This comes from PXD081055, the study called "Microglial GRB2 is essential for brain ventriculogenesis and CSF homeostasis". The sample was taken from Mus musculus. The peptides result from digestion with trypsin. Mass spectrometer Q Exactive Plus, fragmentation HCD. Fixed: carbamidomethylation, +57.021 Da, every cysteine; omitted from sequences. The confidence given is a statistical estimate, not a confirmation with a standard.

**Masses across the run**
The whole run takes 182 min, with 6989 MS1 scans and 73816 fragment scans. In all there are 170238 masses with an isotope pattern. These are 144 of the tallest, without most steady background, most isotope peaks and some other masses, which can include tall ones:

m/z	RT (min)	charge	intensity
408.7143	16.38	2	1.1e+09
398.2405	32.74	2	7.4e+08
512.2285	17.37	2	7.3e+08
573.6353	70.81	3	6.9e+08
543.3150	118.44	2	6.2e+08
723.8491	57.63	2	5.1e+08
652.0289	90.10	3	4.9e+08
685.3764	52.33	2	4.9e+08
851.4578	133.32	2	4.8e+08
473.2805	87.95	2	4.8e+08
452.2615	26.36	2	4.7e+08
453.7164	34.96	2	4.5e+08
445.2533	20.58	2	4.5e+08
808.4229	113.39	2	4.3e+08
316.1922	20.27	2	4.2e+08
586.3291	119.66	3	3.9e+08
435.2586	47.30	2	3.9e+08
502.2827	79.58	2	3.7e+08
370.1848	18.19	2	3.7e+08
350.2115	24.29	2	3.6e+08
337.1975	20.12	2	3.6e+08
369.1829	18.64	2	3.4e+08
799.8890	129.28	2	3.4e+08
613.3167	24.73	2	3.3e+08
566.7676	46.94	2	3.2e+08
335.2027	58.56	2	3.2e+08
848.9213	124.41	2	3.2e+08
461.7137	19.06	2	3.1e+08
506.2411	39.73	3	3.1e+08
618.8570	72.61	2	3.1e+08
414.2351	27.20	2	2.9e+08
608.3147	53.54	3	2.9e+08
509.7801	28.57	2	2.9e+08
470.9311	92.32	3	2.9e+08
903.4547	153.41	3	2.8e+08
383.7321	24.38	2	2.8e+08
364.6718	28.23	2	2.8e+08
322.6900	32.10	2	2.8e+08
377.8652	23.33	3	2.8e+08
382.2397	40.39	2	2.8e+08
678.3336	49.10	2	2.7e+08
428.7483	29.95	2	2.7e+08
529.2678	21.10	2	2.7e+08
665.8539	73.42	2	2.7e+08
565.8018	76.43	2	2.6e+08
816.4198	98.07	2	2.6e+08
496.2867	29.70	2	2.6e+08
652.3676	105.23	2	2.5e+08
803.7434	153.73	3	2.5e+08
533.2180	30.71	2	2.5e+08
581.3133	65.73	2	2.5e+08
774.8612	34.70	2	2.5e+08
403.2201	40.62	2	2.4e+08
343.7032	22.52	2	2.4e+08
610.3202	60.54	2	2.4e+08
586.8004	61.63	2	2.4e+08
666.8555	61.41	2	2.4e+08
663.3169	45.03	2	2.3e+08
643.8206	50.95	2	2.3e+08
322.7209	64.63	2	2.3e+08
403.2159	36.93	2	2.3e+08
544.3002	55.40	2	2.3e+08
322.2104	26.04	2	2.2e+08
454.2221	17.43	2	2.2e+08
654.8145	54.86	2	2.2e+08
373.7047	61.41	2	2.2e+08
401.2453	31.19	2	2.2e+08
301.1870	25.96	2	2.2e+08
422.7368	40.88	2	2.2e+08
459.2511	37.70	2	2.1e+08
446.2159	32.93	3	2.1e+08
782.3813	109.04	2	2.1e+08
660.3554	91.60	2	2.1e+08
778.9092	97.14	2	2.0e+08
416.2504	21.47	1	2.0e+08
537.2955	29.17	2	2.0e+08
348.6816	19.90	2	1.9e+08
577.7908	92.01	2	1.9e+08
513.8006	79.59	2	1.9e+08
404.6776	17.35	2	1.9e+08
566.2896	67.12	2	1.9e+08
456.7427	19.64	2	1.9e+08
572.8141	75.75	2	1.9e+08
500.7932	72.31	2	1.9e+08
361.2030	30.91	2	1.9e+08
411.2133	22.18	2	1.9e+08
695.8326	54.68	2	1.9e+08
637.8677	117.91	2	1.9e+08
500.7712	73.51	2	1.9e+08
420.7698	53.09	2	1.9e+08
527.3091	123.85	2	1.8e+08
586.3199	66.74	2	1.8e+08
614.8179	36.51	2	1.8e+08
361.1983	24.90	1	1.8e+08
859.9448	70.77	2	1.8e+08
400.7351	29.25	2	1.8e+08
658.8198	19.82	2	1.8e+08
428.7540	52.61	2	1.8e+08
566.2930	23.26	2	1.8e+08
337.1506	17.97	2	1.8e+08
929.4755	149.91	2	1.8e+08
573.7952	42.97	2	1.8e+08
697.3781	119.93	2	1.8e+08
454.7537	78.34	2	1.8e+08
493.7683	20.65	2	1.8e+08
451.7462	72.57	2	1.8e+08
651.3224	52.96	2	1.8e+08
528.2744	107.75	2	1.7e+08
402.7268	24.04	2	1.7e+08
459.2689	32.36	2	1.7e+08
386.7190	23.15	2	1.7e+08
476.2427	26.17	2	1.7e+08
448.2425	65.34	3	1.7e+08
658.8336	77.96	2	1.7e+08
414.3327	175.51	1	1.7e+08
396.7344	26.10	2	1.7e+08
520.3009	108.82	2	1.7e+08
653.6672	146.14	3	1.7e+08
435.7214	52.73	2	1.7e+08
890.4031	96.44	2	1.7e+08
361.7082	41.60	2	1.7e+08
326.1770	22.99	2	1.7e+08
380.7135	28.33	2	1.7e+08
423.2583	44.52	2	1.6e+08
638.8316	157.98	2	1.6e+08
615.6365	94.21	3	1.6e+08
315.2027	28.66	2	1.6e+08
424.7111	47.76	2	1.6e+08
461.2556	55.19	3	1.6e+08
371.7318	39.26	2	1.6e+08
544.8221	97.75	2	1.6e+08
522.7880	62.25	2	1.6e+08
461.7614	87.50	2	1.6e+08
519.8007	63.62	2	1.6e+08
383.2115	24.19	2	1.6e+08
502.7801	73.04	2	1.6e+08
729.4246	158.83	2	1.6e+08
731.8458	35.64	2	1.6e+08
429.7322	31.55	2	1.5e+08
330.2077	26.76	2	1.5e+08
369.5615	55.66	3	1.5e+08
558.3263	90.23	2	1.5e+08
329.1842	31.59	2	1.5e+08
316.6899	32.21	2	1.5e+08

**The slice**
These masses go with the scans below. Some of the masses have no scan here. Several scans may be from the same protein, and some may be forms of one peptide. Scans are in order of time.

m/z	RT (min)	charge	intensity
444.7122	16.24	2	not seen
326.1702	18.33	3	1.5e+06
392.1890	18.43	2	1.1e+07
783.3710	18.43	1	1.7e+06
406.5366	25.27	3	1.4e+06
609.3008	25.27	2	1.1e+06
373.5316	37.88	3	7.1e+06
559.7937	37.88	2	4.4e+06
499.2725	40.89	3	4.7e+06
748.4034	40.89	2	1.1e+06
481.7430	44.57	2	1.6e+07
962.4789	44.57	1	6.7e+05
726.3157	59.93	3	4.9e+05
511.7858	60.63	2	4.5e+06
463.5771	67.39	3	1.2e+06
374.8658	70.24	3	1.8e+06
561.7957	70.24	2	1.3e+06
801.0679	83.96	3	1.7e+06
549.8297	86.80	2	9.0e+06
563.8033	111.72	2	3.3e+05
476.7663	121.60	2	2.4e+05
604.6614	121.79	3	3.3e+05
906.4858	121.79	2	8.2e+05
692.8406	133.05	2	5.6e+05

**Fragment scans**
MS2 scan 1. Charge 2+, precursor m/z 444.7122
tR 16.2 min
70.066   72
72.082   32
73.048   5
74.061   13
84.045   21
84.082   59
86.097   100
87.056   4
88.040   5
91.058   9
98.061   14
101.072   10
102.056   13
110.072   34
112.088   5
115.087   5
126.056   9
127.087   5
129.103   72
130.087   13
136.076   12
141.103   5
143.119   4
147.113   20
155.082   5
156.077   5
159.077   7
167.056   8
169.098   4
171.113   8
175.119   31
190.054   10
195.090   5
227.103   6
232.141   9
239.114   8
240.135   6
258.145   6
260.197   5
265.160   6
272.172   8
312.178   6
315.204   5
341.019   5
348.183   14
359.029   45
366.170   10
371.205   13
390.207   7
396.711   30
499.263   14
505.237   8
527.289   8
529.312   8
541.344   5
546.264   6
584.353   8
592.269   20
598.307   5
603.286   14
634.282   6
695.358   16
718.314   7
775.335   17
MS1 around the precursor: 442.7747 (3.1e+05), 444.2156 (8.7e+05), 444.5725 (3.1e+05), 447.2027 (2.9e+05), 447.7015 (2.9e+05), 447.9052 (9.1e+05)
Best candidate: IGDGGGAADR (prob. 85%); else something else (prob. 15%)
Fragment ions:
70.066   72 ?
72.082   32 ?
73.048   5 ?
74.061   13 ?
84.045   21 ?
84.082   59 ?
86.097   100 Imm-L/I
87.056   4 ?
88.040   5 Imm-D
91.058   9 ?
98.061   14 ?
101.072   10 ?
102.056   13 ?
110.072   34 ?
112.088   5 Imm-R-NH3
115.087   5 ?
126.056   9 ?
127.087   5 ?
129.103   72 ?
130.087   13 ?
136.076   12 ?
141.103   5 ?
143.119   4 a(2)+
147.113   20 ?
155.082   5 ?
156.077   5 ?
159.077   7 ?
167.056   8 ?
169.098   4 ?
171.113   8 b(2)+
175.119   31 y(1)+
190.054   10 ?
195.090   5 ?
227.103   6 ?
232.141   9 ?
239.114   8 ?
240.135   6 ?
258.145   6 a(3)+
260.197   5 ?
265.160   6 ?
272.172   8 ?
312.178   6 ?
315.204   5 ?
341.019   5 ?
348.183   14 ?
359.029   45 ?
366.170   10 ?
371.205   13 ?
390.207   7 ?
396.711   30 ?
499.263   14 ?
505.237   8 ?
527.289   8 ?
529.312   8 ?
541.344   5 ?
546.264   6 y(6)+
584.353   8 ?
592.269   20 ?
598.307   5 ?
603.286   14 y(7)+
634.282   6 ?
695.358   16 ?
718.314   7 y(8)+
775.335   17 y(9)+

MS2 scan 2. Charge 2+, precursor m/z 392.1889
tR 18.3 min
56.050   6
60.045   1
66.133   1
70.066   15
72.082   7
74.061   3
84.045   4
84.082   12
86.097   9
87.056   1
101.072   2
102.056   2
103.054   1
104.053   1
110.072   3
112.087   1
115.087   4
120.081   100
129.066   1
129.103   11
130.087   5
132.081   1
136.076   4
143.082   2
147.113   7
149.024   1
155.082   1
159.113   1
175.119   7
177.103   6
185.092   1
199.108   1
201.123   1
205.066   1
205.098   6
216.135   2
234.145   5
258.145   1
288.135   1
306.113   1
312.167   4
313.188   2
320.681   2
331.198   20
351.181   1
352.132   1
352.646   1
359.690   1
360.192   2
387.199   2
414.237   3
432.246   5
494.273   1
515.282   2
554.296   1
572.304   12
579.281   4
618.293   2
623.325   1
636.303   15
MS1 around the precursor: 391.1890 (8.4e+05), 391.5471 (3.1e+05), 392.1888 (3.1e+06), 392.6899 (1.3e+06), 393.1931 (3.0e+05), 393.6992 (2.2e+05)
Best candidate: FGM[Oxidation]TPSK (prob. 99%)
Fragment ions:
56.050   6 ?
60.045   1 Imm-S
66.133   1 ?
70.066   15 Imm-P
72.082   7 ?
74.061   3 Imm-T
84.045   4 ?
84.082   12 Imm-K-NH3
86.097   9 ?
87.056   1 ?
101.072   2 ?
102.056   2 ?
103.054   1 ?
104.053   1 Imm-M
110.072   3 ?
112.087   1 ?
115.087   4 ?
120.081   100 Imm-F
129.066   1 ?
129.103   11 y(1)-H2O+
130.087   5 y(1)-NH3+
132.081   1 ?
136.076   4 ?
143.082   2 ?
147.113   7 y(1)+
149.024   1 ?
155.082   1 ?
159.113   1 ?
175.119   7 ?
177.103   6 a(2)+
185.092   1 internal PS
199.108   1 internal TP
201.123   1 ?
205.066   1 internal GM[Oxidation]
205.098   6 b(2)+
216.135   2 y(2)-H2O+
234.145   5 y(2)+
258.145   1 ?
288.135   1 b(3)-CH4SO+
306.113   1 internal GM[Oxidation]T
312.167   4 ?
313.188   2 y(3)-H2O+
320.681   2 ?
331.198   20 y(3)+
351.181   1 ?
352.132   1 b(3)+
352.646   1 ?
359.690   1 ?
360.192   2 parent-CH4SO++
387.199   2 ?
414.237   3 y(4)-H2O+
432.246   5 y(4)+
494.273   1 ?
515.282   2 y(5)-CH4SO+
554.296   1 ?
572.304   12 y(6)-CH4SO+
579.281   4 y(5)+
618.293   2 y(6)-H2O+
623.325   1 ?
636.303   15 y(6)+

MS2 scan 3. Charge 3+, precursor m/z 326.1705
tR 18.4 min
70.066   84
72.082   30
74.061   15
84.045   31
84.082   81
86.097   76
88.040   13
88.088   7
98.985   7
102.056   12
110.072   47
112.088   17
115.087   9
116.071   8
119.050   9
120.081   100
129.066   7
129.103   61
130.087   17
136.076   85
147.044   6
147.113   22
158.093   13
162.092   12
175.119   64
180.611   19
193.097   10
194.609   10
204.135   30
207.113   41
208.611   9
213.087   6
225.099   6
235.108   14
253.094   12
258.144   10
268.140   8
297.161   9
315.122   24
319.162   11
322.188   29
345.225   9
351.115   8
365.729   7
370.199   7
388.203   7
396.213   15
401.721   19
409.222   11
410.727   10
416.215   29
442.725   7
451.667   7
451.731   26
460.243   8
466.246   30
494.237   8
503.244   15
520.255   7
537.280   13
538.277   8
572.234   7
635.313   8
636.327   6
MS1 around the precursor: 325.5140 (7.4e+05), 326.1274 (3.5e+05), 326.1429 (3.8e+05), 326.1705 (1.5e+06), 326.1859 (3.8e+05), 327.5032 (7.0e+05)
Best candidate: GQRPESFR (prob. 85%); else HIHDEGLR (prob. 10%)
Fragment ions for the first candidate:
70.066   84 Imm-P
72.082   30 ?
74.061   15 ?
84.045   31 Imm-E-H2O
84.082   81 ?
86.097   76 ?
88.040   13 ?
88.088   7 ?
98.985   7 ?
102.056   12 Imm-E
110.072   47 ?
112.088   17 Imm-R-NH3
115.087   9 ?
116.071   8 ?
119.050   9 ?
120.081   100 Imm-F
129.066   7 ?
129.103   61 ?
130.087   17 ?
136.076   85 ?
147.044   6 ?
147.113   22 ?
158.093   13 a(2)+
162.092   12 ?
175.119   64 y(1)+
180.611   19 ?
193.097   10 ?
194.609   10 ?
204.135   30 ?
207.113   41 ?
208.611   9 ?
213.087   6 ?
225.099   6 ?
235.108   14 ?
253.094   12 ?
258.144   10 ?
268.140   8 ?
297.161   9 ?
315.122   24 ?
319.162   11 b(6)-H2O++
322.188   29 y(2)+
345.225   9 ?
351.115   8 ?
365.729   7 ?
370.199   7 ?
388.203   7 ?
396.213   15 y(6)++
401.721   19 ?
409.222   11 y(3)+
410.727   10 ?
416.215   29 ?
442.725   7 ?
451.667   7 ?
451.731   26 y(7)-NH3++
460.243   8 y(7)++
466.246   30 ?
494.237   8 ?
503.244   15 ?
520.255   7 y(4)-H2O+
537.280   13 ?
538.277   8 ?
572.234   7 ?
635.313   8 y(5)+
636.327   6 ?

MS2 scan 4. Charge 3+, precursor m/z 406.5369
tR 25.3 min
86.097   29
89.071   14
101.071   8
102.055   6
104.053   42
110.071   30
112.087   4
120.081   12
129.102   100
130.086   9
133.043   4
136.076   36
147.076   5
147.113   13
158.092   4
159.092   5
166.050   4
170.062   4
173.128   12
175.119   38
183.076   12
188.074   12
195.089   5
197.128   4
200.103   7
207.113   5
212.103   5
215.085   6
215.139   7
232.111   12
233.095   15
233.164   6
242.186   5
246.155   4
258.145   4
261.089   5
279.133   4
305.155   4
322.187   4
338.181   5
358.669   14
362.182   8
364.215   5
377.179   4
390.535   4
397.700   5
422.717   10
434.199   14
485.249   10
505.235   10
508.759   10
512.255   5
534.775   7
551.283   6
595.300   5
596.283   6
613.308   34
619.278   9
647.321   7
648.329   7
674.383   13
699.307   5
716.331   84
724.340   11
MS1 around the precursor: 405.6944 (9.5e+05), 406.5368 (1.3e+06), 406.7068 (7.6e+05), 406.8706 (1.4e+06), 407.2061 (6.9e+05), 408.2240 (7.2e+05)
Best candidate: MELKPNAGSDR (prob. 99%)
Fragment ions:
86.097   29 Imm-L/I
89.071   14 ?
101.071   8 ?
102.055   6 Imm-E
104.053   42 Imm-M
110.071   30 ?
112.087   4 Imm-R-NH3
120.081   12 ?
129.102   100 ?
130.086   9 ?
133.043   4 ?
136.076   36 ?
147.076   5 ?
147.113   13 ?
158.092   4 y(1)-NH3+
159.092   5 ?
166.050   4 ?
170.062   4 ?
173.128   12 ?
175.119   38 y(1)+
183.076   12 ?
188.074   12 ?
195.089   5 ?
197.128   4 ?
200.103   7 ?
207.113   5 ?
212.103   5 ?
215.085   6 ?
215.139   7 ?
232.111   12 ?
233.095   15 a(2)+
233.164   6 ?
242.186   5 ?
246.155   4 ?
258.145   4 ?
261.089   5 b(2)+
279.133   4 ?
305.155   4 ?
322.187   4 ?
338.181   5 ?
358.669   14 y(7)++
362.182   8 ?
364.215   5 ?
377.179   4 y(3)+
390.535   4 ?
397.700   5 ?
422.717   10 y(8)++
434.199   14 y(4)+
485.249   10 ?
505.235   10 y(5)+
508.759   10 ?
512.255   5 ?
534.775   7 y(10)-H2O++
551.283   6 ?
595.300   5 ?
596.283   6 ?
613.308   34 ?
619.278   9 y(6)+
647.321   7 ?
648.329   7 ?
674.383   13 ?
699.307   5 y(7)-NH3+
716.331   84 y(7)+
724.340   11 ?

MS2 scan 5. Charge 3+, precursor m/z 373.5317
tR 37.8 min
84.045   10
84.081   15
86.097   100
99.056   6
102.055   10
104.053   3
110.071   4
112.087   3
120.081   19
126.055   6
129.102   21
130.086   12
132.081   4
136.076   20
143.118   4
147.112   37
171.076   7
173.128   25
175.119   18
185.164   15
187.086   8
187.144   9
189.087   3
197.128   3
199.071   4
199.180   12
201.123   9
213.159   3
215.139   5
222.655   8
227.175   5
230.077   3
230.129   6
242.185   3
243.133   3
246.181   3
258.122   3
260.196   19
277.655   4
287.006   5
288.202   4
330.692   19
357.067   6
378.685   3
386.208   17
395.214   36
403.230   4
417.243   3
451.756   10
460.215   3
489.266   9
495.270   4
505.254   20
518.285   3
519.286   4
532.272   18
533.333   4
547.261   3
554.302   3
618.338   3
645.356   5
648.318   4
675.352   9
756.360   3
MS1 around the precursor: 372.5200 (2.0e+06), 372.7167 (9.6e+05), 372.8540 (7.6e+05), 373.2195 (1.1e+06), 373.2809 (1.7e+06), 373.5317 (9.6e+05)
Best candidate: ESIESEIRR (prob. 99%)
Fragment ions:
84.045   10 Imm-E-H2O
84.081   15 ?
86.097   100 Imm-L/I
99.056   6 ?
102.055   10 a(1)+
104.053   3 ?
110.071   4 ?
112.087   3 Imm-R-NH3
120.081   19 ?
126.055   6 ?
129.102   21 ?
130.086   12 ?
132.081   4 ?
136.076   20 ?
143.118   4 ?
147.112   37 ?
171.076   7 ?
173.128   25 ?
175.119   18 y(1)+
185.164   15 ?
187.086   8 ?
187.144   9 ?
189.087   3 a(2)+
197.128   3 ?
199.071   4 b(2)-H2O+
199.180   12 ?
201.123   9 ?
213.159   3 ?
215.139   5 ?
222.655   8 y(3)++
227.175   5 ?
230.077   3 ?
230.129   6 ?
242.185   3 ?
243.133   3 ?
246.181   3 ?
258.122   3 ?
260.196   19 ?
277.655   4 ?
287.006   5 ?
288.202   4 ?
330.692   19 y(5)++
357.067   6 ?
378.685   3 ?
386.208   17 y(6)-H2O++
395.214   36 y(6)++
403.230   4 ?
417.243   3 ?
451.756   10 y(7)++
460.215   3 ?
489.266   9 ?
495.270   4 y(8)++
505.254   20 ?
518.285   3 ?
519.286   4 ?
532.272   18 ?
533.333   4 ?
547.261   3 ?
554.302   3 ?
618.338   3 ?
645.356   5 ?
648.318   4 ?
675.352   9 ?
756.360   3 ?

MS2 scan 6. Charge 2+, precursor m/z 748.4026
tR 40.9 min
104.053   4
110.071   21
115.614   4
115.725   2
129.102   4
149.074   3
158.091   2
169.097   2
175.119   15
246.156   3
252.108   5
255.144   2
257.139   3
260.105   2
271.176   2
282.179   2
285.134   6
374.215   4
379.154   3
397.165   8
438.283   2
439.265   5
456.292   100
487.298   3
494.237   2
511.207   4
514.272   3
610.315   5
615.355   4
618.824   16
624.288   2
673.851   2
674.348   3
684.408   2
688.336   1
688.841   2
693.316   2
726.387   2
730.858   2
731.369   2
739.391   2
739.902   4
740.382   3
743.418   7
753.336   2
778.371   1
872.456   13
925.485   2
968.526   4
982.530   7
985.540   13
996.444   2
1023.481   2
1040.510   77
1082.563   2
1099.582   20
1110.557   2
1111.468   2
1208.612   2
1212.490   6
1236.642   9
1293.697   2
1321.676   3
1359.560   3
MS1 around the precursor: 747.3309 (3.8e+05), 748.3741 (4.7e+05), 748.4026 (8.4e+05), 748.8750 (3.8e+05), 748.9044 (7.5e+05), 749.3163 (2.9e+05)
Best candidate: AATNRPNSIDPALR (prob. 90%)
Fragment ions:
104.053   4 ?
110.071   21 ?
115.614   4 ?
115.725   2 ?
129.102   4 ?
149.074   3 ?
158.091   2 y(1)-NH3+
169.097   2 internal PA
175.119   15 y(1)+
246.156   3 ?
252.108   5 ?
255.144   2 ?
257.139   3 ?
260.105   2 ?
271.176   2 y(2)-NH3+
282.179   2 internal PAL
285.134   6 ?
374.215   4 ?
379.154   3 ?
397.165   8 ?
438.283   2 y(4)-H2O+
439.265   5 y(4)-NH3+
456.292   100 y(4)+
487.298   3 ?
494.237   2 ?
511.207   4 ?
514.272   3 b(5)+
610.315   5 ?
615.355   4 ?
618.824   16 ?
624.288   2 ?
673.851   2 ?
674.348   3 ?
684.408   2 y(6)+
688.336   1 ?
688.841   2 ?
693.316   2 ?
726.387   2 ?
730.858   2 ?
731.369   2 ?
739.391   2 parent-H2O++
739.902   4 ?
740.382   3 ?
743.418   7 ?
753.336   2 ?
778.371   1 ?
872.456   13 ?
925.485   2 b(9)+
968.526   4 ?
982.530   7 y(9)+
985.540   13 ?
996.444   2 ?
1023.481   2 b(10)-NH3+
1040.510   77 b(10)+
1082.563   2 ?
1099.582   20 ?
1110.557   2 ?
1111.468   2 ?
1208.612   2 b(12)+
1212.490   6 ?
1236.642   9 ?
1293.697   2 a(13)+
1321.676   3 b(13)+
1359.560   3 ?

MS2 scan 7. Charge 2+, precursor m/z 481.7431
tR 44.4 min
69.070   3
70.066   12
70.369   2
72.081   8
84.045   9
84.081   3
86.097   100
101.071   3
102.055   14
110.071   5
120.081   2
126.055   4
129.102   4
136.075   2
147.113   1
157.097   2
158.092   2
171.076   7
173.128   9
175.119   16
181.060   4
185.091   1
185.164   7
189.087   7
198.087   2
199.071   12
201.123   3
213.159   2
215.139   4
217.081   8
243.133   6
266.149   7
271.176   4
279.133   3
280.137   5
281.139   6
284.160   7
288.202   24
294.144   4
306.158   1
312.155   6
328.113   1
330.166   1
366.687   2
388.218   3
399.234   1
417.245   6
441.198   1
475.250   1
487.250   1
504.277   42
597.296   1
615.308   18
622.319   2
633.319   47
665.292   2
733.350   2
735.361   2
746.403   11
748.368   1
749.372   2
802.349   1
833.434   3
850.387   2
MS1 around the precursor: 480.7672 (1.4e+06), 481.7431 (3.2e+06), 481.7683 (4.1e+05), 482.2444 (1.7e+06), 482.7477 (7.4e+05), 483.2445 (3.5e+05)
Best candidate: ESIESEIR (prob. 99%)
Fragment ions:
69.070   3 ?
70.066   12 ?
70.369   2 ?
72.081   8 ?
84.045   9 Imm-E-H2O
84.081   3 ?
86.097   100 Imm-L/I
101.071   3 ?
102.055   14 a(1)+
110.071   5 ?
120.081   2 ?
126.055   4 ?
129.102   4 ?
136.075   2 ?
147.113   1 ?
157.097   2 ?
158.092   2 y(1)-NH3+
171.076   7 ?
173.128   9 internal SI-CO
175.119   16 y(1)+
181.060   4 ?
185.091   1 ?
185.164   7 ?
189.087   7 a(2)+
198.087   2 ?
199.071   12 b(2)-H2O+
201.123   3 internal SI
213.159   2 ?
215.139   4 internal IE-CO
217.081   8 b(2)+
243.133   6 internal IE
266.149   7 ?
271.176   4 y(2)-NH3+
279.133   3 ?
280.137   5 ?
281.139   6 ?
284.160   7 ?
288.202   24 y(2)+
294.144   4 ?
306.158   1 ?
312.155   6 b(3)-H2O+
328.113   1 ?
330.166   1 b(3)+
366.687   2 ?
388.218   3 ?
399.234   1 y(3)-H2O+
417.245   6 y(3)+
441.198   1 b(4)-H2O+
475.250   1 ?
487.250   1 y(4)-NH3+
504.277   42 y(4)+
597.296   1 ?
615.308   18 y(5)-H2O+
622.319   2 ?
633.319   47 y(5)+
665.292   2 ?
733.350   2 ?
735.361   2 ?
746.403   11 y(6)+
748.368   1 ?
749.372   2 ?
802.349   1 ?
833.434   3 y(7)+
850.387   2 ?

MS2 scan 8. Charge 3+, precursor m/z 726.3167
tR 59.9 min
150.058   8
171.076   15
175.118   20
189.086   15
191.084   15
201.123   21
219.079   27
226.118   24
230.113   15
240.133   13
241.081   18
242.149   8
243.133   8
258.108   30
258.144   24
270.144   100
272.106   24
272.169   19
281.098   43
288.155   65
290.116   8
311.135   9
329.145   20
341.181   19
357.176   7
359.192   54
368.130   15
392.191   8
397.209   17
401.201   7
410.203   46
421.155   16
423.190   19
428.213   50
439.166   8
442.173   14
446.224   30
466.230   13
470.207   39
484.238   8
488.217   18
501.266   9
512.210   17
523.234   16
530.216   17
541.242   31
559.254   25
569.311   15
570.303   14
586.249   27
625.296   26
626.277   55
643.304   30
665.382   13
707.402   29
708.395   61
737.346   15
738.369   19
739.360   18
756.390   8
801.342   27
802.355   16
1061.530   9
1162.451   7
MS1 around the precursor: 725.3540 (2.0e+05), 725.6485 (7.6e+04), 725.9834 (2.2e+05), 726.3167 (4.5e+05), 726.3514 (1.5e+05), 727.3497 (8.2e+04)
Best candidate: QEASNLLQESNCSQYM[Oxidation]EK isolated at M+2 (prob. 98%)
Fragment ions:
150.058   8 ?
171.076   15 ?
175.118   20 ?
189.086   15 ?
191.084   15 ?
201.123   21 ?
219.079   27 ?
226.118   24 ?
230.113   15 a(2)+
240.133   13 ?
241.081   18 b(2)-NH3+
242.149   8 ?
243.133   8 ?
258.108   30 b(2)+
258.144   24 y(2)-H2O+
270.144   100 ?
272.106   24 ?
272.169   19 ?
281.098   43 ?
288.155   65 ?
290.116   8 ?
311.135   9 b(3)-H2O+
329.145   20 b(3)+
341.181   19 ?
357.176   7 ?
359.192   54 y(3)-CH4SO+
368.130   15 ?
392.191   8 ?
397.209   17 ?
401.201   7 ?
410.203   46 ?
421.155   16 ?
423.190   19 y(3)+
428.213   50 ?
439.166   8 internal QYM[Oxidation]
442.173   14 ?
446.224   30 ?
466.230   13 ?
470.207   39 ?
484.238   8 ?
488.217   18 ?
501.266   9 ?
512.210   17 b(5)-H2O+
523.234   16 ?
530.216   17 b(5)+
541.242   31 ?
559.254   25 ?
569.311   15 ?
570.303   14 ?
586.249   27 y(4)+
625.296   26 b(6)-H2O+
626.277   55 b(6)-NH3+
643.304   30 b(6)+
665.382   13 ?
707.402   29 ?
708.395   61 ?
737.346   15 y(6)-CH4SO+
738.369   19 b(7)-H2O+
739.360   18 b(7)-NH3+
756.390   8 b(7)+
801.342   27 y(6)+
802.355   16 ?
1061.530   9 ?
1162.451   7 y(9)+

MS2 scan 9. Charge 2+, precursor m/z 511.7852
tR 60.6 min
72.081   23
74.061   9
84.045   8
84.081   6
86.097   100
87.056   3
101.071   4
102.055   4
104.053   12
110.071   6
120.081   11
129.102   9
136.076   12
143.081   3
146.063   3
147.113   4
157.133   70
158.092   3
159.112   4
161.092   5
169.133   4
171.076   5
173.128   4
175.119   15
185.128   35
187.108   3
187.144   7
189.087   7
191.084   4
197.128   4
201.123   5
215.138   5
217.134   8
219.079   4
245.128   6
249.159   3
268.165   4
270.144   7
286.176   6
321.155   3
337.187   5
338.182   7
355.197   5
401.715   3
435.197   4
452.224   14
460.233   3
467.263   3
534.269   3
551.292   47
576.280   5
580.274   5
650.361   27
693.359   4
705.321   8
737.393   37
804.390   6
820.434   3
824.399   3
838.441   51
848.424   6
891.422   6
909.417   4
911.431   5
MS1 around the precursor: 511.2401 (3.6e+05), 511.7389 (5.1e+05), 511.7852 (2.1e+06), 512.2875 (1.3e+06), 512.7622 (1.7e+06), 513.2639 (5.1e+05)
Best candidate: ALTSVVNYR (prob. 99%)
Fragment ions:
72.081   23 Imm-V
74.061   9 Imm-T
84.045   8 ?
84.081   6 ?
86.097   100 Imm-L/I
87.056   3 Imm-N
101.071   4 ?
102.055   4 ?
104.053   12 ?
110.071   6 ?
120.081   11 ?
129.102   9 ?
136.076   12 Imm-Y
143.081   3 ?
146.063   3 ?
147.113   4 ?
157.133   70 a(2)+
158.092   3 y(1)-NH3+
159.112   4 internal SV-CO
161.092   5 internal TS-CO
169.133   4 ?
171.076   5 internal TS-H2O
173.128   4 ?
175.119   15 y(1)+
185.128   35 b(2)+
187.108   3 internal SV
187.144   7 internal LT-CO
189.087   7 internal TS
191.084   4 ?
197.128   4 internal LT-H2O
201.123   5 ?
215.138   5 internal LT
217.134   8 ?
219.079   4 ?
245.128   6 ?
249.159   3 ?
268.165   4 b(3)-H2O+
270.144   7 ?
286.176   6 b(3)+
321.155   3 y(2)-NH3+
337.187   5 ?
338.182   7 y(2)+
355.197   5 b(4)-H2O+
401.715   3 ?
435.197   4 y(3)-NH3+
452.224   14 y(3)+
460.233   3 ?
467.263   3 y(8)-H2O++
534.269   3 y(4)-NH3+
551.292   47 y(4)+
576.280   5 ?
580.274   5 ?
650.361   27 y(5)+
693.359   4 ?
705.321   8 ?
737.393   37 y(6)+
804.390   6 ?
820.434   3 y(7)-H2O+
824.399   3 ?
838.441   51 y(7)+
848.424   6 ?
891.422   6 ?
909.417   4 ?
911.431   5 ?
Further peaks fit a co-eluting peptide: LSMINTMSK (2+, m/z 512.76): 147.113 [y(1)+] | 201.123 [b(2)+] | 580.274 [y(5)+] | 693.359 [y(6)+] | 824.399 [y(7)+] | 911.431 [y(8)+]

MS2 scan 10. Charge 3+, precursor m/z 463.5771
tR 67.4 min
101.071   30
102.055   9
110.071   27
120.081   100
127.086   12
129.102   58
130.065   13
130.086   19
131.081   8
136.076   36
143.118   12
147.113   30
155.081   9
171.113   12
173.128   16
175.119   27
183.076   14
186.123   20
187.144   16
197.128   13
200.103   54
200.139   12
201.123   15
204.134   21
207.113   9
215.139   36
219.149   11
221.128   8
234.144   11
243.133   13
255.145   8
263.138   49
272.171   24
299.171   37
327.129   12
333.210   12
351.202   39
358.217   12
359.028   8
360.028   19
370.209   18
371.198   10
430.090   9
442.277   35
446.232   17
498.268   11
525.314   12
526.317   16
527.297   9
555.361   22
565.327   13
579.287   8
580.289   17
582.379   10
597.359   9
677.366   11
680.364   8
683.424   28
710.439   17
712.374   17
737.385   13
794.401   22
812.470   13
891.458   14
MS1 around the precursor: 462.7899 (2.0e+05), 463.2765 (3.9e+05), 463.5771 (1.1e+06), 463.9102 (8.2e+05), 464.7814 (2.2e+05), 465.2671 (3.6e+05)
Best candidate: AQVAQPGGDTIFGK (prob. 99%)
Fragment ions:
101.071   30 Imm-Q
102.055   9 ?
110.071   27 ?
120.081   100 Imm-F
127.086   12 ?
129.102   58 y(1)-H2O+
130.065   13 ?
130.086   19 y(1)-NH3+
131.081   8 ?
136.076   36 ?
143.118   12 ?
147.113   30 y(1)+
155.081   9 ?
171.113   12 ?
173.128   16 ?
175.119   27 ?
183.076   14 b(2)-NH3+
186.123   20 y(2)-H2O+
187.144   16 ?
197.128   13 ?
200.103   54 b(2)+
200.139   12 ?
201.123   15 ?
204.134   21 y(2)+
207.113   9 ?
215.139   36 ?
219.149   11 ?
221.128   8 ?
234.144   11 ?
243.133   13 ?
255.145   8 ?
263.138   49 ?
272.171   24 ?
299.171   37 b(3)+
327.129   12 internal PGGD
333.210   12 ?
351.202   39 y(3)+
358.217   12 ?
359.028   8 ?
360.028   19 ?
370.209   18 b(4)+
371.198   10 ?
430.090   9 ?
442.277   35 ?
446.232   17 y(9)++
498.268   11 b(5)+
525.314   12 ?
526.317   16 ?
527.297   9 ?
555.361   22 ?
565.327   13 y(5)+
579.287   8 ?
580.289   17 ?
582.379   10 ?
597.359   9 ?
677.366   11 ?
680.364   8 y(6)+
683.424   28 ?
710.439   17 ?
712.374   17 ?
737.385   13 y(7)+
794.401   22 y(8)+
812.470   13 ?
891.458   14 y(9)+

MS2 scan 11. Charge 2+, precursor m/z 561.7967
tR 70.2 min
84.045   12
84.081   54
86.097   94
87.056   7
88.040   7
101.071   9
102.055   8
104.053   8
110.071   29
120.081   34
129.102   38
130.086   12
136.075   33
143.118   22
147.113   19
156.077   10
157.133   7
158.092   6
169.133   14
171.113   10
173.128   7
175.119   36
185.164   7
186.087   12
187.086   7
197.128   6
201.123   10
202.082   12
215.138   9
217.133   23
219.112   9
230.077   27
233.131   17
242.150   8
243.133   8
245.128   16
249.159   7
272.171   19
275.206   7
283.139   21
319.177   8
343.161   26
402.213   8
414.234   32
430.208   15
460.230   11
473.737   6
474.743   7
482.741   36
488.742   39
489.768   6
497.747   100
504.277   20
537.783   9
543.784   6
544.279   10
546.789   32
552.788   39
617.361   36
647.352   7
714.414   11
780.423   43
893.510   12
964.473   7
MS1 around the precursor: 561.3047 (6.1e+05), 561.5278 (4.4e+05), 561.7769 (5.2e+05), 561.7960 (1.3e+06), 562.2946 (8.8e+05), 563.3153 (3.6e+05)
Best candidate: NDLYITVER (prob. 90%)
Fragment ions:
84.045   12 Imm-E-H2O
84.081   54 ?
86.097   94 Imm-L/I
87.056   7 a(1)+
88.040   7 Imm-D
101.071   9 ?
102.055   8 Imm-E
104.053   8 ?
110.071   29 ?
120.081   34 ?
129.102   38 ?
130.086   12 ?
136.075   33 Imm-Y
143.118   22 ?
147.113   19 ?
156.077   10 ?
157.133   7 ?
158.092   6 y(1)-NH3+
169.133   14 ?
171.113   10 ?
173.128   7 ?
175.119   36 y(1)+
185.164   7 ?
186.087   12 ?
187.086   7 ?
197.128   6 ?
201.123   10 ?
202.082   12 a(2)+
215.138   9 ?
217.133   23 ?
219.112   9 ?
230.077   27 b(2)+
233.131   17 ?
242.150   8 ?
243.133   8 ?
245.128   16 ?
249.159   7 ?
272.171   19 ?
275.206   7 ?
283.139   21 ?
319.177   8 ?
343.161   26 b(3)+
402.213   8 ?
414.234   32 ?
430.208   15 ?
460.230   11 ?
473.737   6 ?
474.743   7 ?
482.741   36 ?
488.742   39 ?
489.768   6 ?
497.747   100 ?
504.277   20 y(4)+
537.783   9 ?
543.784   6 ?
544.279   10 ?
546.789   32 ?
552.788   39 parent-H2O++
617.361   36 y(5)+
647.352   7 ?
714.414   11 ?
780.423   43 y(6)+
893.510   12 y(7)+
964.473   7 ?

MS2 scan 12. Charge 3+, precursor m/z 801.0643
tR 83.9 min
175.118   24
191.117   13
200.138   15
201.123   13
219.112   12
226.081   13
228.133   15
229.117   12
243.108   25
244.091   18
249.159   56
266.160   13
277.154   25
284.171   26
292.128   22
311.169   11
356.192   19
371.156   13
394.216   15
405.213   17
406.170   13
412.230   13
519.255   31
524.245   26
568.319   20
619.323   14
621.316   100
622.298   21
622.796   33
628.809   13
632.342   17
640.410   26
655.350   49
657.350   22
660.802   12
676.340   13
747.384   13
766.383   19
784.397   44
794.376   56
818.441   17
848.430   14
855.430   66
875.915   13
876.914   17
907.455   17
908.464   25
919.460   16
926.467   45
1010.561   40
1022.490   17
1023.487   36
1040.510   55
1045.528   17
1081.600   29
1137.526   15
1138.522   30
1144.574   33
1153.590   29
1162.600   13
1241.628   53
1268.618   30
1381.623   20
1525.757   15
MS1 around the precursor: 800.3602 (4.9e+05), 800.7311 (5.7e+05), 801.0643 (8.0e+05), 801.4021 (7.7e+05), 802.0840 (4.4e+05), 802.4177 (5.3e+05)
Best candidate: IYQNIQDGSLDLNAAESGVQHK isolated at M+1 (prob. 90%)
Fragment ions:
175.118   24 ?
191.117   13 ?
200.138   15 internal NI-CO
201.123   13 internal SL
219.112   12 ?
226.081   13 ?
228.133   15 internal NI
229.117   12 internal LD
243.108   25 internal QN
244.091   18 internal QD
249.159   56 a(2)+
266.160   13 y(2)-H2O+
277.154   25 b(2)+
284.171   26 y(2)+
292.128   22 internal YQ
311.169   11 ?
356.192   19 internal QNI
371.156   13 ?
394.216   15 y(3)-H2O+
405.213   17 b(3)+
406.170   13 internal YQN
412.230   13 y(3)+
519.255   31 b(4)+
524.245   26 ?
568.319   20 y(5)+
619.323   14 ?
621.316   100 ?
622.298   21 ?
622.796   33 ?
628.809   13 ?
632.342   17 b(5)+
640.410   26 ?
655.350   49 y(6)+
657.350   22 ?
660.802   12 ?
676.340   13 ?
747.384   13 ?
766.383   19 y(7)-H2O+
784.397   44 y(7)+
794.376   56 ?
818.441   17 ?
848.430   14 ?
855.430   66 y(8)+
875.915   13 y(17)-H2O++
876.914   17 ?
907.455   17 ?
908.464   25 y(9)-H2O+
919.460   16 ?
926.467   45 y(9)+
1010.561   40 ?
1022.490   17 y(10)-H2O+
1023.487   36 y(10)-NH3+
1040.510   55 y(10)+
1045.528   17 ?
1081.600   29 ?
1137.526   15 ?
1138.522   30 ?
1144.574   33 ?
1153.590   29 y(11)+
1162.600   13 ?
1241.628   53 ?
1268.618   30 y(12)+
1381.623   20 ?
1525.757   15 y(15)+

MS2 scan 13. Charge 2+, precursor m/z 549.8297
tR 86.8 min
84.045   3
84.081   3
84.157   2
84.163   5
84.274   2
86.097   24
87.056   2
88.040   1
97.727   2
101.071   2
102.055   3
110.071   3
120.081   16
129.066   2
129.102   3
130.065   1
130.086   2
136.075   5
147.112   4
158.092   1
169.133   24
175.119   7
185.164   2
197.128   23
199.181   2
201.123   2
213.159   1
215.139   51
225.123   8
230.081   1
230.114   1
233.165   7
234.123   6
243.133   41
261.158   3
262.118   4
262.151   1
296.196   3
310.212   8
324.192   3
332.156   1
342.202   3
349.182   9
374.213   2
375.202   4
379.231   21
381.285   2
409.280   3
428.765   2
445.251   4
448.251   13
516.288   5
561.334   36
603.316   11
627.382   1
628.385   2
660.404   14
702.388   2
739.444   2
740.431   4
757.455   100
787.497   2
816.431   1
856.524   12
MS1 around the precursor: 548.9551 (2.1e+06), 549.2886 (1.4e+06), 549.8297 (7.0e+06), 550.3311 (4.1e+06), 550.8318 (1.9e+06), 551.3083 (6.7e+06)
Best candidate: EIVPVLVSSR (prob. 99%)
Fragment ions:
84.045   3 Imm-E-H2O
84.081   3 ?
84.157   2 ?
84.163   5 ?
84.274   2 ?
86.097   24 Imm-L/I
87.056   2 ?
88.040   1 ?
97.727   2 ?
101.071   2 ?
102.055   3 a(1)+
110.071   3 ?
120.081   16 ?
129.066   2 ?
129.102   3 ?
130.065   1 ?
130.086   2 ?
136.075   5 ?
147.112   4 ?
158.092   1 y(1)-NH3+
169.133   24 internal VP-CO
175.119   7 y(1)+
185.164   2 internal IV-CO
197.128   23 internal VP
199.181   2 ?
201.123   2 ?
213.159   1 internal IV
215.139   51 a(2)+
225.123   8 b(2)-H2O+
230.081   1 ?
230.114   1 ?
233.165   7 ?
234.123   6 ?
243.133   41 b(2)+
261.158   3 ?
262.118   4 ?
262.151   1 y(2)+
296.196   3 internal VPV
310.212   8 internal IVP
324.192   3 b(3)-H2O+
332.156   1 y(3)-NH3+
342.202   3 b(3)+
349.182   9 y(3)+
374.213   2 ?
375.202   4 ?
379.231   21 y(7)++
381.285   2 ?
409.280   3 internal IVPV
428.765   2 y(8)++
445.251   4 ?
448.251   13 y(4)+
516.288   5 ?
561.334   36 y(5)+
603.316   11 ?
627.382   1 ?
628.385   2 ?
660.404   14 y(6)+
702.388   2 ?
739.444   2 y(7)-H2O+
740.431   4 y(7)-NH3+
757.455   100 y(7)+
787.497   2 ?
816.431   1 ?
856.524   12 y(8)+
Further peaks fit a co-eluting peptide: NFILDQTNVSAAAQR (3+, m/z 549.95): 262.118 [b(2)+] | 374.213 [y(3)+] | 375.202 [b(3)+] | 445.251 [y(4)+] | 516.288 [y(5)+] | 603.316 [b(5)+] | 702.388 [y(7)+] | 816.431 [y(8)+]

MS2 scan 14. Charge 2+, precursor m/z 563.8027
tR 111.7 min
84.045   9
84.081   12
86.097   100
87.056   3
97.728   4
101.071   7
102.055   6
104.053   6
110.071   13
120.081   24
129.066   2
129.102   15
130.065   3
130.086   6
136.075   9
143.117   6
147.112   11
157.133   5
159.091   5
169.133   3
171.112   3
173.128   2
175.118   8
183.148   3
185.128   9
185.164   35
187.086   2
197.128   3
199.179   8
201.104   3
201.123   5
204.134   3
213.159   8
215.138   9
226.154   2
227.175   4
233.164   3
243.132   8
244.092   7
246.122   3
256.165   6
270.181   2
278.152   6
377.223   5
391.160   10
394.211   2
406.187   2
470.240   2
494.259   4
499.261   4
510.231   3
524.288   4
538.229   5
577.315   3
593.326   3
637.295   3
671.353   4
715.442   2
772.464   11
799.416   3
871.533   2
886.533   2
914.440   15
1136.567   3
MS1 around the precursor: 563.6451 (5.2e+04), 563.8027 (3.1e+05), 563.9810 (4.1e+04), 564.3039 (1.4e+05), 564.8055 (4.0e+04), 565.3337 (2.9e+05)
Best candidate: LVDQFFVMK (prob. 99%)
Fragment ions:
84.045   9 Imm-Q-NH3
84.081   12 Imm-K-NH3
86.097   100 Imm-L/I
87.056   3 ?
97.728   4 ?
101.071   7 Imm-Q
102.055   6 ?
104.053   6 Imm-M
110.071   13 ?
120.081   24 Imm-F
129.066   2 ?
129.102   15 y(1)-H2O+
130.065   3 ?
130.086   6 y(1)-NH3+
136.075   9 ?
143.117   6 ?
147.112   11 y(1)+
157.133   5 ?
159.091   5 ?
169.133   3 ?
171.112   3 ?
173.128   2 ?
175.118   8 ?
183.148   3 ?
185.128   9 ?
185.164   35 a(2)+
187.086   2 ?
197.128   3 ?
199.179   8 ?
201.104   3 ?
201.123   5 ?
204.134   3 ?
213.159   8 b(2)+
215.138   9 ?
226.154   2 ?
227.175   4 ?
233.164   3 ?
243.132   8 ?
244.092   7 internal DQ
246.122   3 ?
256.165   6 ?
270.181   2 ?
278.152   6 y(2)+
377.223   5 y(3)+
391.160   10 internal DQF
394.211   2 internal FFV
406.187   2 ?
470.240   2 ?
494.259   4 ?
499.261   4 ?
510.231   3 ?
524.288   4 y(4)+
538.229   5 internal DQFF
577.315   3 ?
593.326   3 ?
637.295   3 ?
671.353   4 y(5)+
715.442   2 ?
772.464   11 ?
799.416   3 y(6)+
871.533   2 ?
886.533   2 ?
914.440   15 y(7)+
1136.567   3 ?
Further peaks fit a co-eluting peptide: ALAVGGLGSIIR (2+, m/z 563.85): 175.118 [y(1)+] | 185.128 [b(2)+] | 256.165 [b(3)+] | 715.442 [y(7)+] | 772.464 [y(8)+] | 871.533 [y(9)+]

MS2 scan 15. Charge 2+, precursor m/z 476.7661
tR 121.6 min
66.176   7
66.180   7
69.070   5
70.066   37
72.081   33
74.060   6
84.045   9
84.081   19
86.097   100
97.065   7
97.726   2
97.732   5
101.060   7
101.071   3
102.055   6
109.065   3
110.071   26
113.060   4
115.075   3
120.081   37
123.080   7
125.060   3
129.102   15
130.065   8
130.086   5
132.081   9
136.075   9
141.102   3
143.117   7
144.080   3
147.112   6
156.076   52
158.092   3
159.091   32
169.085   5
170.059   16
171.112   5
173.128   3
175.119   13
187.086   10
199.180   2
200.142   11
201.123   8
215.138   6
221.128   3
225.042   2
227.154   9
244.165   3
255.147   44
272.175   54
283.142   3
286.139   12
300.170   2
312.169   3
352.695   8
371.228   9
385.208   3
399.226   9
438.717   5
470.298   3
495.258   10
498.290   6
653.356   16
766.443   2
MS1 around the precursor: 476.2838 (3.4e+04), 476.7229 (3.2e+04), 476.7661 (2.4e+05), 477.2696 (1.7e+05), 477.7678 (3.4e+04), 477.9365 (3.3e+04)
Best candidate: WIGLDLVH (prob. 90%)
Fragment ions:
66.176   7 ?
66.180   7 ?
69.070   5 ?
70.066   37 ?
72.081   33 Imm-V
74.060   6 ?
84.045   9 ?
84.081   19 ?
86.097   100 Imm-L/I
97.065   7 ?
97.726   2 ?
97.732   5 ?
101.060   7 ?
101.071   3 ?
102.055   6 ?
109.065   3 ?
110.071   26 Imm-H
113.060   4 ?
115.075   3 ?
120.081   37 ?
123.080   7 ?
125.060   3 ?
129.102   15 ?
130.065   8 ?
130.086   5 ?
132.081   9 ?
136.075   9 ?
141.102   3 ?
143.117   7 internal IG-CO
144.080   3 ?
147.112   6 ?
156.076   52 y(1)+
158.092   3 ?
159.091   32 Imm-W
169.085   5 ?
170.059   16 ?
171.112   5 internal IG
173.128   3 ?
175.119   13 ?
187.086   10 ?
199.180   2 ?
200.142   11 ?
201.123   8 ?
215.138   6 ?
221.128   3 ?
225.042   2 ?
227.154   9 ?
244.165   3 ?
255.147   44 y(2)+
272.175   54 a(2)+
283.142   3 ?
286.139   12 internal GLD
300.170   2 b(2)+
312.169   3 ?
352.695   8 ?
371.228   9 ?
385.208   3 ?
399.226   9 internal IGLD
438.717   5 ?
470.298   3 ?
495.258   10 ?
498.290   6 ?
653.356   16 y(6)+
766.443   2 y(7)+

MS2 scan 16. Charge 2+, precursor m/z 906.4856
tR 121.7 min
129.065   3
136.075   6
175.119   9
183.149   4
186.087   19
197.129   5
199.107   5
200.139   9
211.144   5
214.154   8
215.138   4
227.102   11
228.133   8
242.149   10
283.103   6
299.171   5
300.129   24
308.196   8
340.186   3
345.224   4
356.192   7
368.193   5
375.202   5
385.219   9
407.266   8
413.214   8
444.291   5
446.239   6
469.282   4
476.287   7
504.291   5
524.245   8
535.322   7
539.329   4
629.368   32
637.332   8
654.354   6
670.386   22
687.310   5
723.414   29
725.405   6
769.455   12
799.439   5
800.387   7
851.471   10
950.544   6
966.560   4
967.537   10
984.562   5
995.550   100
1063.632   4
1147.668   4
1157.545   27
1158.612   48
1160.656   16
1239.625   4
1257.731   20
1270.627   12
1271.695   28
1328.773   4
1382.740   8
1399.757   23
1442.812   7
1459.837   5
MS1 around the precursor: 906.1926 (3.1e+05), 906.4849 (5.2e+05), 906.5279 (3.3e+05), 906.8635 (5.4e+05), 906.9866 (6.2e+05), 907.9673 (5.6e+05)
Best candidate: GQNIQLYPEVPEVLGR (prob. 99%)
Fragment ions:
129.065   3 ?
136.075   6 Imm-Y
175.119   9 y(1)+
183.149   4 ?
186.087   19 b(2)+
197.129   5 internal VP
199.107   5 internal PE-CO
200.139   9 internal NI-CO
211.144   5 ?
214.154   8 internal IQ-CO
215.138   4 ?
227.102   11 internal PE
228.133   8 internal NI
242.149   10 internal IQ
283.103   6 b(3)-NH3+
299.171   5 ?
300.129   24 b(3)+
308.196   8 ?
340.186   3 ?
345.224   4 y(3)+
356.192   7 internal QNI
368.193   5 ?
375.202   5 ?
385.219   9 a(4)+
407.266   8 ?
413.214   8 b(4)+
444.291   5 y(4)+
446.239   6 ?
469.282   4 ?
476.287   7 ?
504.291   5 ?
524.245   8 b(5)-NH3+
535.322   7 ?
539.329   4 ?
629.368   32 ?
637.332   8 b(6)-NH3+
654.354   6 b(6)+
670.386   22 y(6)+
687.310   5 ?
723.414   29 ?
725.405   6 ?
769.455   12 y(7)+
799.439   5 ?
800.387   7 b(7)-NH3+
851.471   10 ?
950.544   6 ?
966.560   4 ?
967.537   10 ?
984.562   5 ?
995.550   100 y(9)+
1063.632   4 ?
1147.668   4 ?
1157.545   27 ?
1158.612   48 y(10)+
1160.656   16 ?
1239.625   4 b(11)+
1257.731   20 ?
1270.627   12 ?
1271.695   28 y(11)+
1328.773   4 ?
1382.740   8 ?
1399.757   23 y(12)+
1442.812   7 ?
1459.837   5 ?

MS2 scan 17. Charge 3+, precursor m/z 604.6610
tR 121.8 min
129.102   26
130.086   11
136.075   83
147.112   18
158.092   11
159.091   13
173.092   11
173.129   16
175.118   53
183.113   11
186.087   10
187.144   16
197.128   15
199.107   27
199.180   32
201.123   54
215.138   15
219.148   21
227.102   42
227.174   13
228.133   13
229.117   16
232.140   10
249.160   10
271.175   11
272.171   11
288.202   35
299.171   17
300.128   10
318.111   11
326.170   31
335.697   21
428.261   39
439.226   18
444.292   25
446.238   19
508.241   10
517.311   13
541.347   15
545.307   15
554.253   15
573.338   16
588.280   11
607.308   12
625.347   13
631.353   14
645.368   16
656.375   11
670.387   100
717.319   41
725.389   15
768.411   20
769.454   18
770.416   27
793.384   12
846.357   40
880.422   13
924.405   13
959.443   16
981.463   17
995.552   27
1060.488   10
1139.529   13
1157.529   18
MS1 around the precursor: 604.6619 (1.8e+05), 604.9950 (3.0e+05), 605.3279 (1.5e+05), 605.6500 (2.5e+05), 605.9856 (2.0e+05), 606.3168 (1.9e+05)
The same neutral mass as scan 16, in a different charge state and at about the same time. Recurring here: that scan's b(2)+, b(3)+, y(1)+, y(4)+, y(6)+, y(7)+ and y(9)+.
Best candidate: GQNIQLYPEVPEVLGR (prob. 99%)
Fragment ions:
129.102   26 ?
130.086   11 ?
136.075   83 Imm-Y
147.112   18 ?
158.092   11 a(2)+
159.091   13 ?
173.092   11 ?
173.129   16 ?
175.118   53 y(1)+
183.113   11 ?
186.087   10 b(2)+
187.144   16 ?
197.128   15 ?
199.107   27 ?
199.180   32 ?
201.123   54 ?
215.138   15 ?
219.148   21 ?
227.102   42 ?
227.174   13 ?
228.133   13 ?
229.117   16 ?
232.140   10 y(2)+
249.160   10 ?
271.175   11 ?
272.171   11 ?
288.202   35 ?
299.171   17 ?
300.128   10 b(3)+
318.111   11 ?
326.170   31 internal PEV
335.697   21 y(6)++
428.261   39 ?
439.226   18 ?
444.292   25 y(4)+
446.238   19 ?
508.241   10 ?
517.311   13 ?
541.347   15 ?
545.307   15 ?
554.253   15 ?
573.338   16 y(5)+
588.280   11 ?
607.308   12 ?
625.347   13 ?
631.353   14 ?
645.368   16 ?
656.375   11 ?
670.387   100 y(6)+
717.319   41 ?
725.389   15 ?
768.411   20 ?
769.454   18 y(7)+
770.416   27 ?
793.384   12 ?
846.357   40 ?
880.422   13 ?
924.405   13 ?
959.443   16 ?
981.463   17 ?
995.552   27 y(9)+
1060.488   10 ?
1139.529   13 ?
1157.529   18 ?
Further peaks fit a co-eluting peptide: FVQAVIPTIEYDYTR (3+, m/z 605.65): 439.226 [y(3)+] | 446.238 [b(4)+] | 545.307 [b(5)+] | 554.253 [y(4)+] | 717.319 [y(5)+] | 846.357 [y(6)+] | 959.443 [y(7)+] | 1060.488 [y(8)+]

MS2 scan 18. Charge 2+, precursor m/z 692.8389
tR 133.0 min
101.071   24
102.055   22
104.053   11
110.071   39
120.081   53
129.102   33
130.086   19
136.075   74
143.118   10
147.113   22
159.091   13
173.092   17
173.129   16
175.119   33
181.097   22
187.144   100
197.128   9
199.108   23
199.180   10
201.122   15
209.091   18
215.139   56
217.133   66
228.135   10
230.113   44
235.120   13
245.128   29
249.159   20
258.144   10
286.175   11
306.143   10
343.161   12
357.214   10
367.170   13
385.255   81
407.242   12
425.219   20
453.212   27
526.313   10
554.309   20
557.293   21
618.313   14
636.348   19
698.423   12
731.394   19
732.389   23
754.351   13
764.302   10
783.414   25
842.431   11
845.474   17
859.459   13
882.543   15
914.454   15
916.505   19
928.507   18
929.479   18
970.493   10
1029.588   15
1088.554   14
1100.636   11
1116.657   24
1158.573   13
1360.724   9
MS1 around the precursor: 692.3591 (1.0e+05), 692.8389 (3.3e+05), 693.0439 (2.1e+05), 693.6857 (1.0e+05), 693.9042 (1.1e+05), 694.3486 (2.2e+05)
Best candidate: EPPFMFGVLHPN (prob. 99%)
Fragment ions:
101.071   24 ?
102.055   22 a(1)+
104.053   11 Imm-M
110.071   39 Imm-H
120.081   53 Imm-F
129.102   33 ?
130.086   19 ?
136.075   74 ?
143.118   10 ?
147.113   22 ?
159.091   13 ?
173.092   17 ?
173.129   16 ?
175.119   33 ?
181.097   22 ?
187.144   100 ?
197.128   9 ?
199.108   23 a(2)+
199.180   10 ?
201.122   15 ?
209.091   18 b(2)-H2O+
215.139   56 ?
217.133   66 ?
228.135   10 ?
230.113   44 y(2)+
235.120   13 ?
245.128   29 ?
249.159   20 ?
258.144   10 ?
286.175   11 ?
306.143   10 b(3)-H2O+
343.161   12 ?
357.214   10 ?
367.170   13 y(3)+
385.255   81 ?
407.242   12 internal GVLH
425.219   20 ?
453.212   27 b(4)-H2O+
526.313   10 ?
554.309   20 ?
557.293   21 ?
618.313   14 ?
636.348   19 y(6)+
698.423   12 ?
731.394   19 ?
732.389   23 ?
754.351   13 ?
764.302   10 ?
783.414   25 y(7)+
842.431   11 ?
845.474   17 ?
859.459   13 ?
882.543   15 ?
914.454   15 y(8)+
916.505   19 ?
928.507   18 ?
929.479   18 ?
970.493   10 ?
1029.588   15 ?
1088.554   14 ?
1100.636   11 ?
1116.657   24 ?
1158.573   13 y(10)+
1360.724   9 ?

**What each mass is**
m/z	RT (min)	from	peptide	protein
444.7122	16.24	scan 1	IGDGGGAADR	Vcp
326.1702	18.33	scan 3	GQRPESFR	-
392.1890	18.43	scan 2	FGM[Oxidation]TPSK	Vcp
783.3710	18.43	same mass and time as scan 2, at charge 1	FGM[Oxidation]TPSK	Vcp
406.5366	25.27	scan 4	MELKPNAGSDR	Ranbp1
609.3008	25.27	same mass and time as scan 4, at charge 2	MELKPNAGSDR	Ranbp1
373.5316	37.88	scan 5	ESIESEIRR	Vcp
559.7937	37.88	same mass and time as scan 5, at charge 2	ESIESEIRR	Vcp
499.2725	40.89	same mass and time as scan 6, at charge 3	AATNRPNSIDPALR	Vcp
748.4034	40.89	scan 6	AATNRPNSIDPALR	Vcp
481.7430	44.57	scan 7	ESIESEIR	Vcp
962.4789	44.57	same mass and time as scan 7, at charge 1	ESIESEIR	Vcp
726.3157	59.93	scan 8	QEASNLLQESNCSQYM[Oxidation]EK isolated at M+2	Cul2
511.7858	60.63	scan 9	ALTSVVNYR	Cul2
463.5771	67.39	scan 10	AQVAQPGGDTIFGK	Hint1
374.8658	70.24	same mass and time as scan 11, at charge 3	NDLYITVER	Dock4
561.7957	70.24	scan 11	NDLYITVER	Dock4
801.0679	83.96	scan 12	IYQNIQDGSLDLNAAESGVQHK isolated at M+1	-
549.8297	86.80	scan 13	EIVPVLVSSR	Acat2
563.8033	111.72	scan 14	LVDQFFVMK	Dock4
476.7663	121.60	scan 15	WIGLDLVH	Tcp1
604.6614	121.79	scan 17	GQNIQLYPEVPEVLGR	Mdp1
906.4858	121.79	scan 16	GQNIQLYPEVPEVLGR	Mdp1
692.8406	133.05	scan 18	EPPFMFGVLHPN	Apmap

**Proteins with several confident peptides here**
- Scans 1, 2, 5, 6 and 7: 5 peptides of Transitional endoplasmic reticulum ATPase (Vcp, Q01853). These scans cover residues 345-358, 506-512, 590-599 and 701-709 of its 806 residues.
- Scans 8 and 9: 2 peptides of Cullin-2 (Cul2, Q9D4H8). These scans cover residues 221-238 and 371-379 of its 745 residues.
- Scans 11 and 14: 2 peptides of Dedicator of cytokinesis protein 4 (Dock4, P59764). These scans cover residues 402-410 and 1585-1593 of its 1978 residues.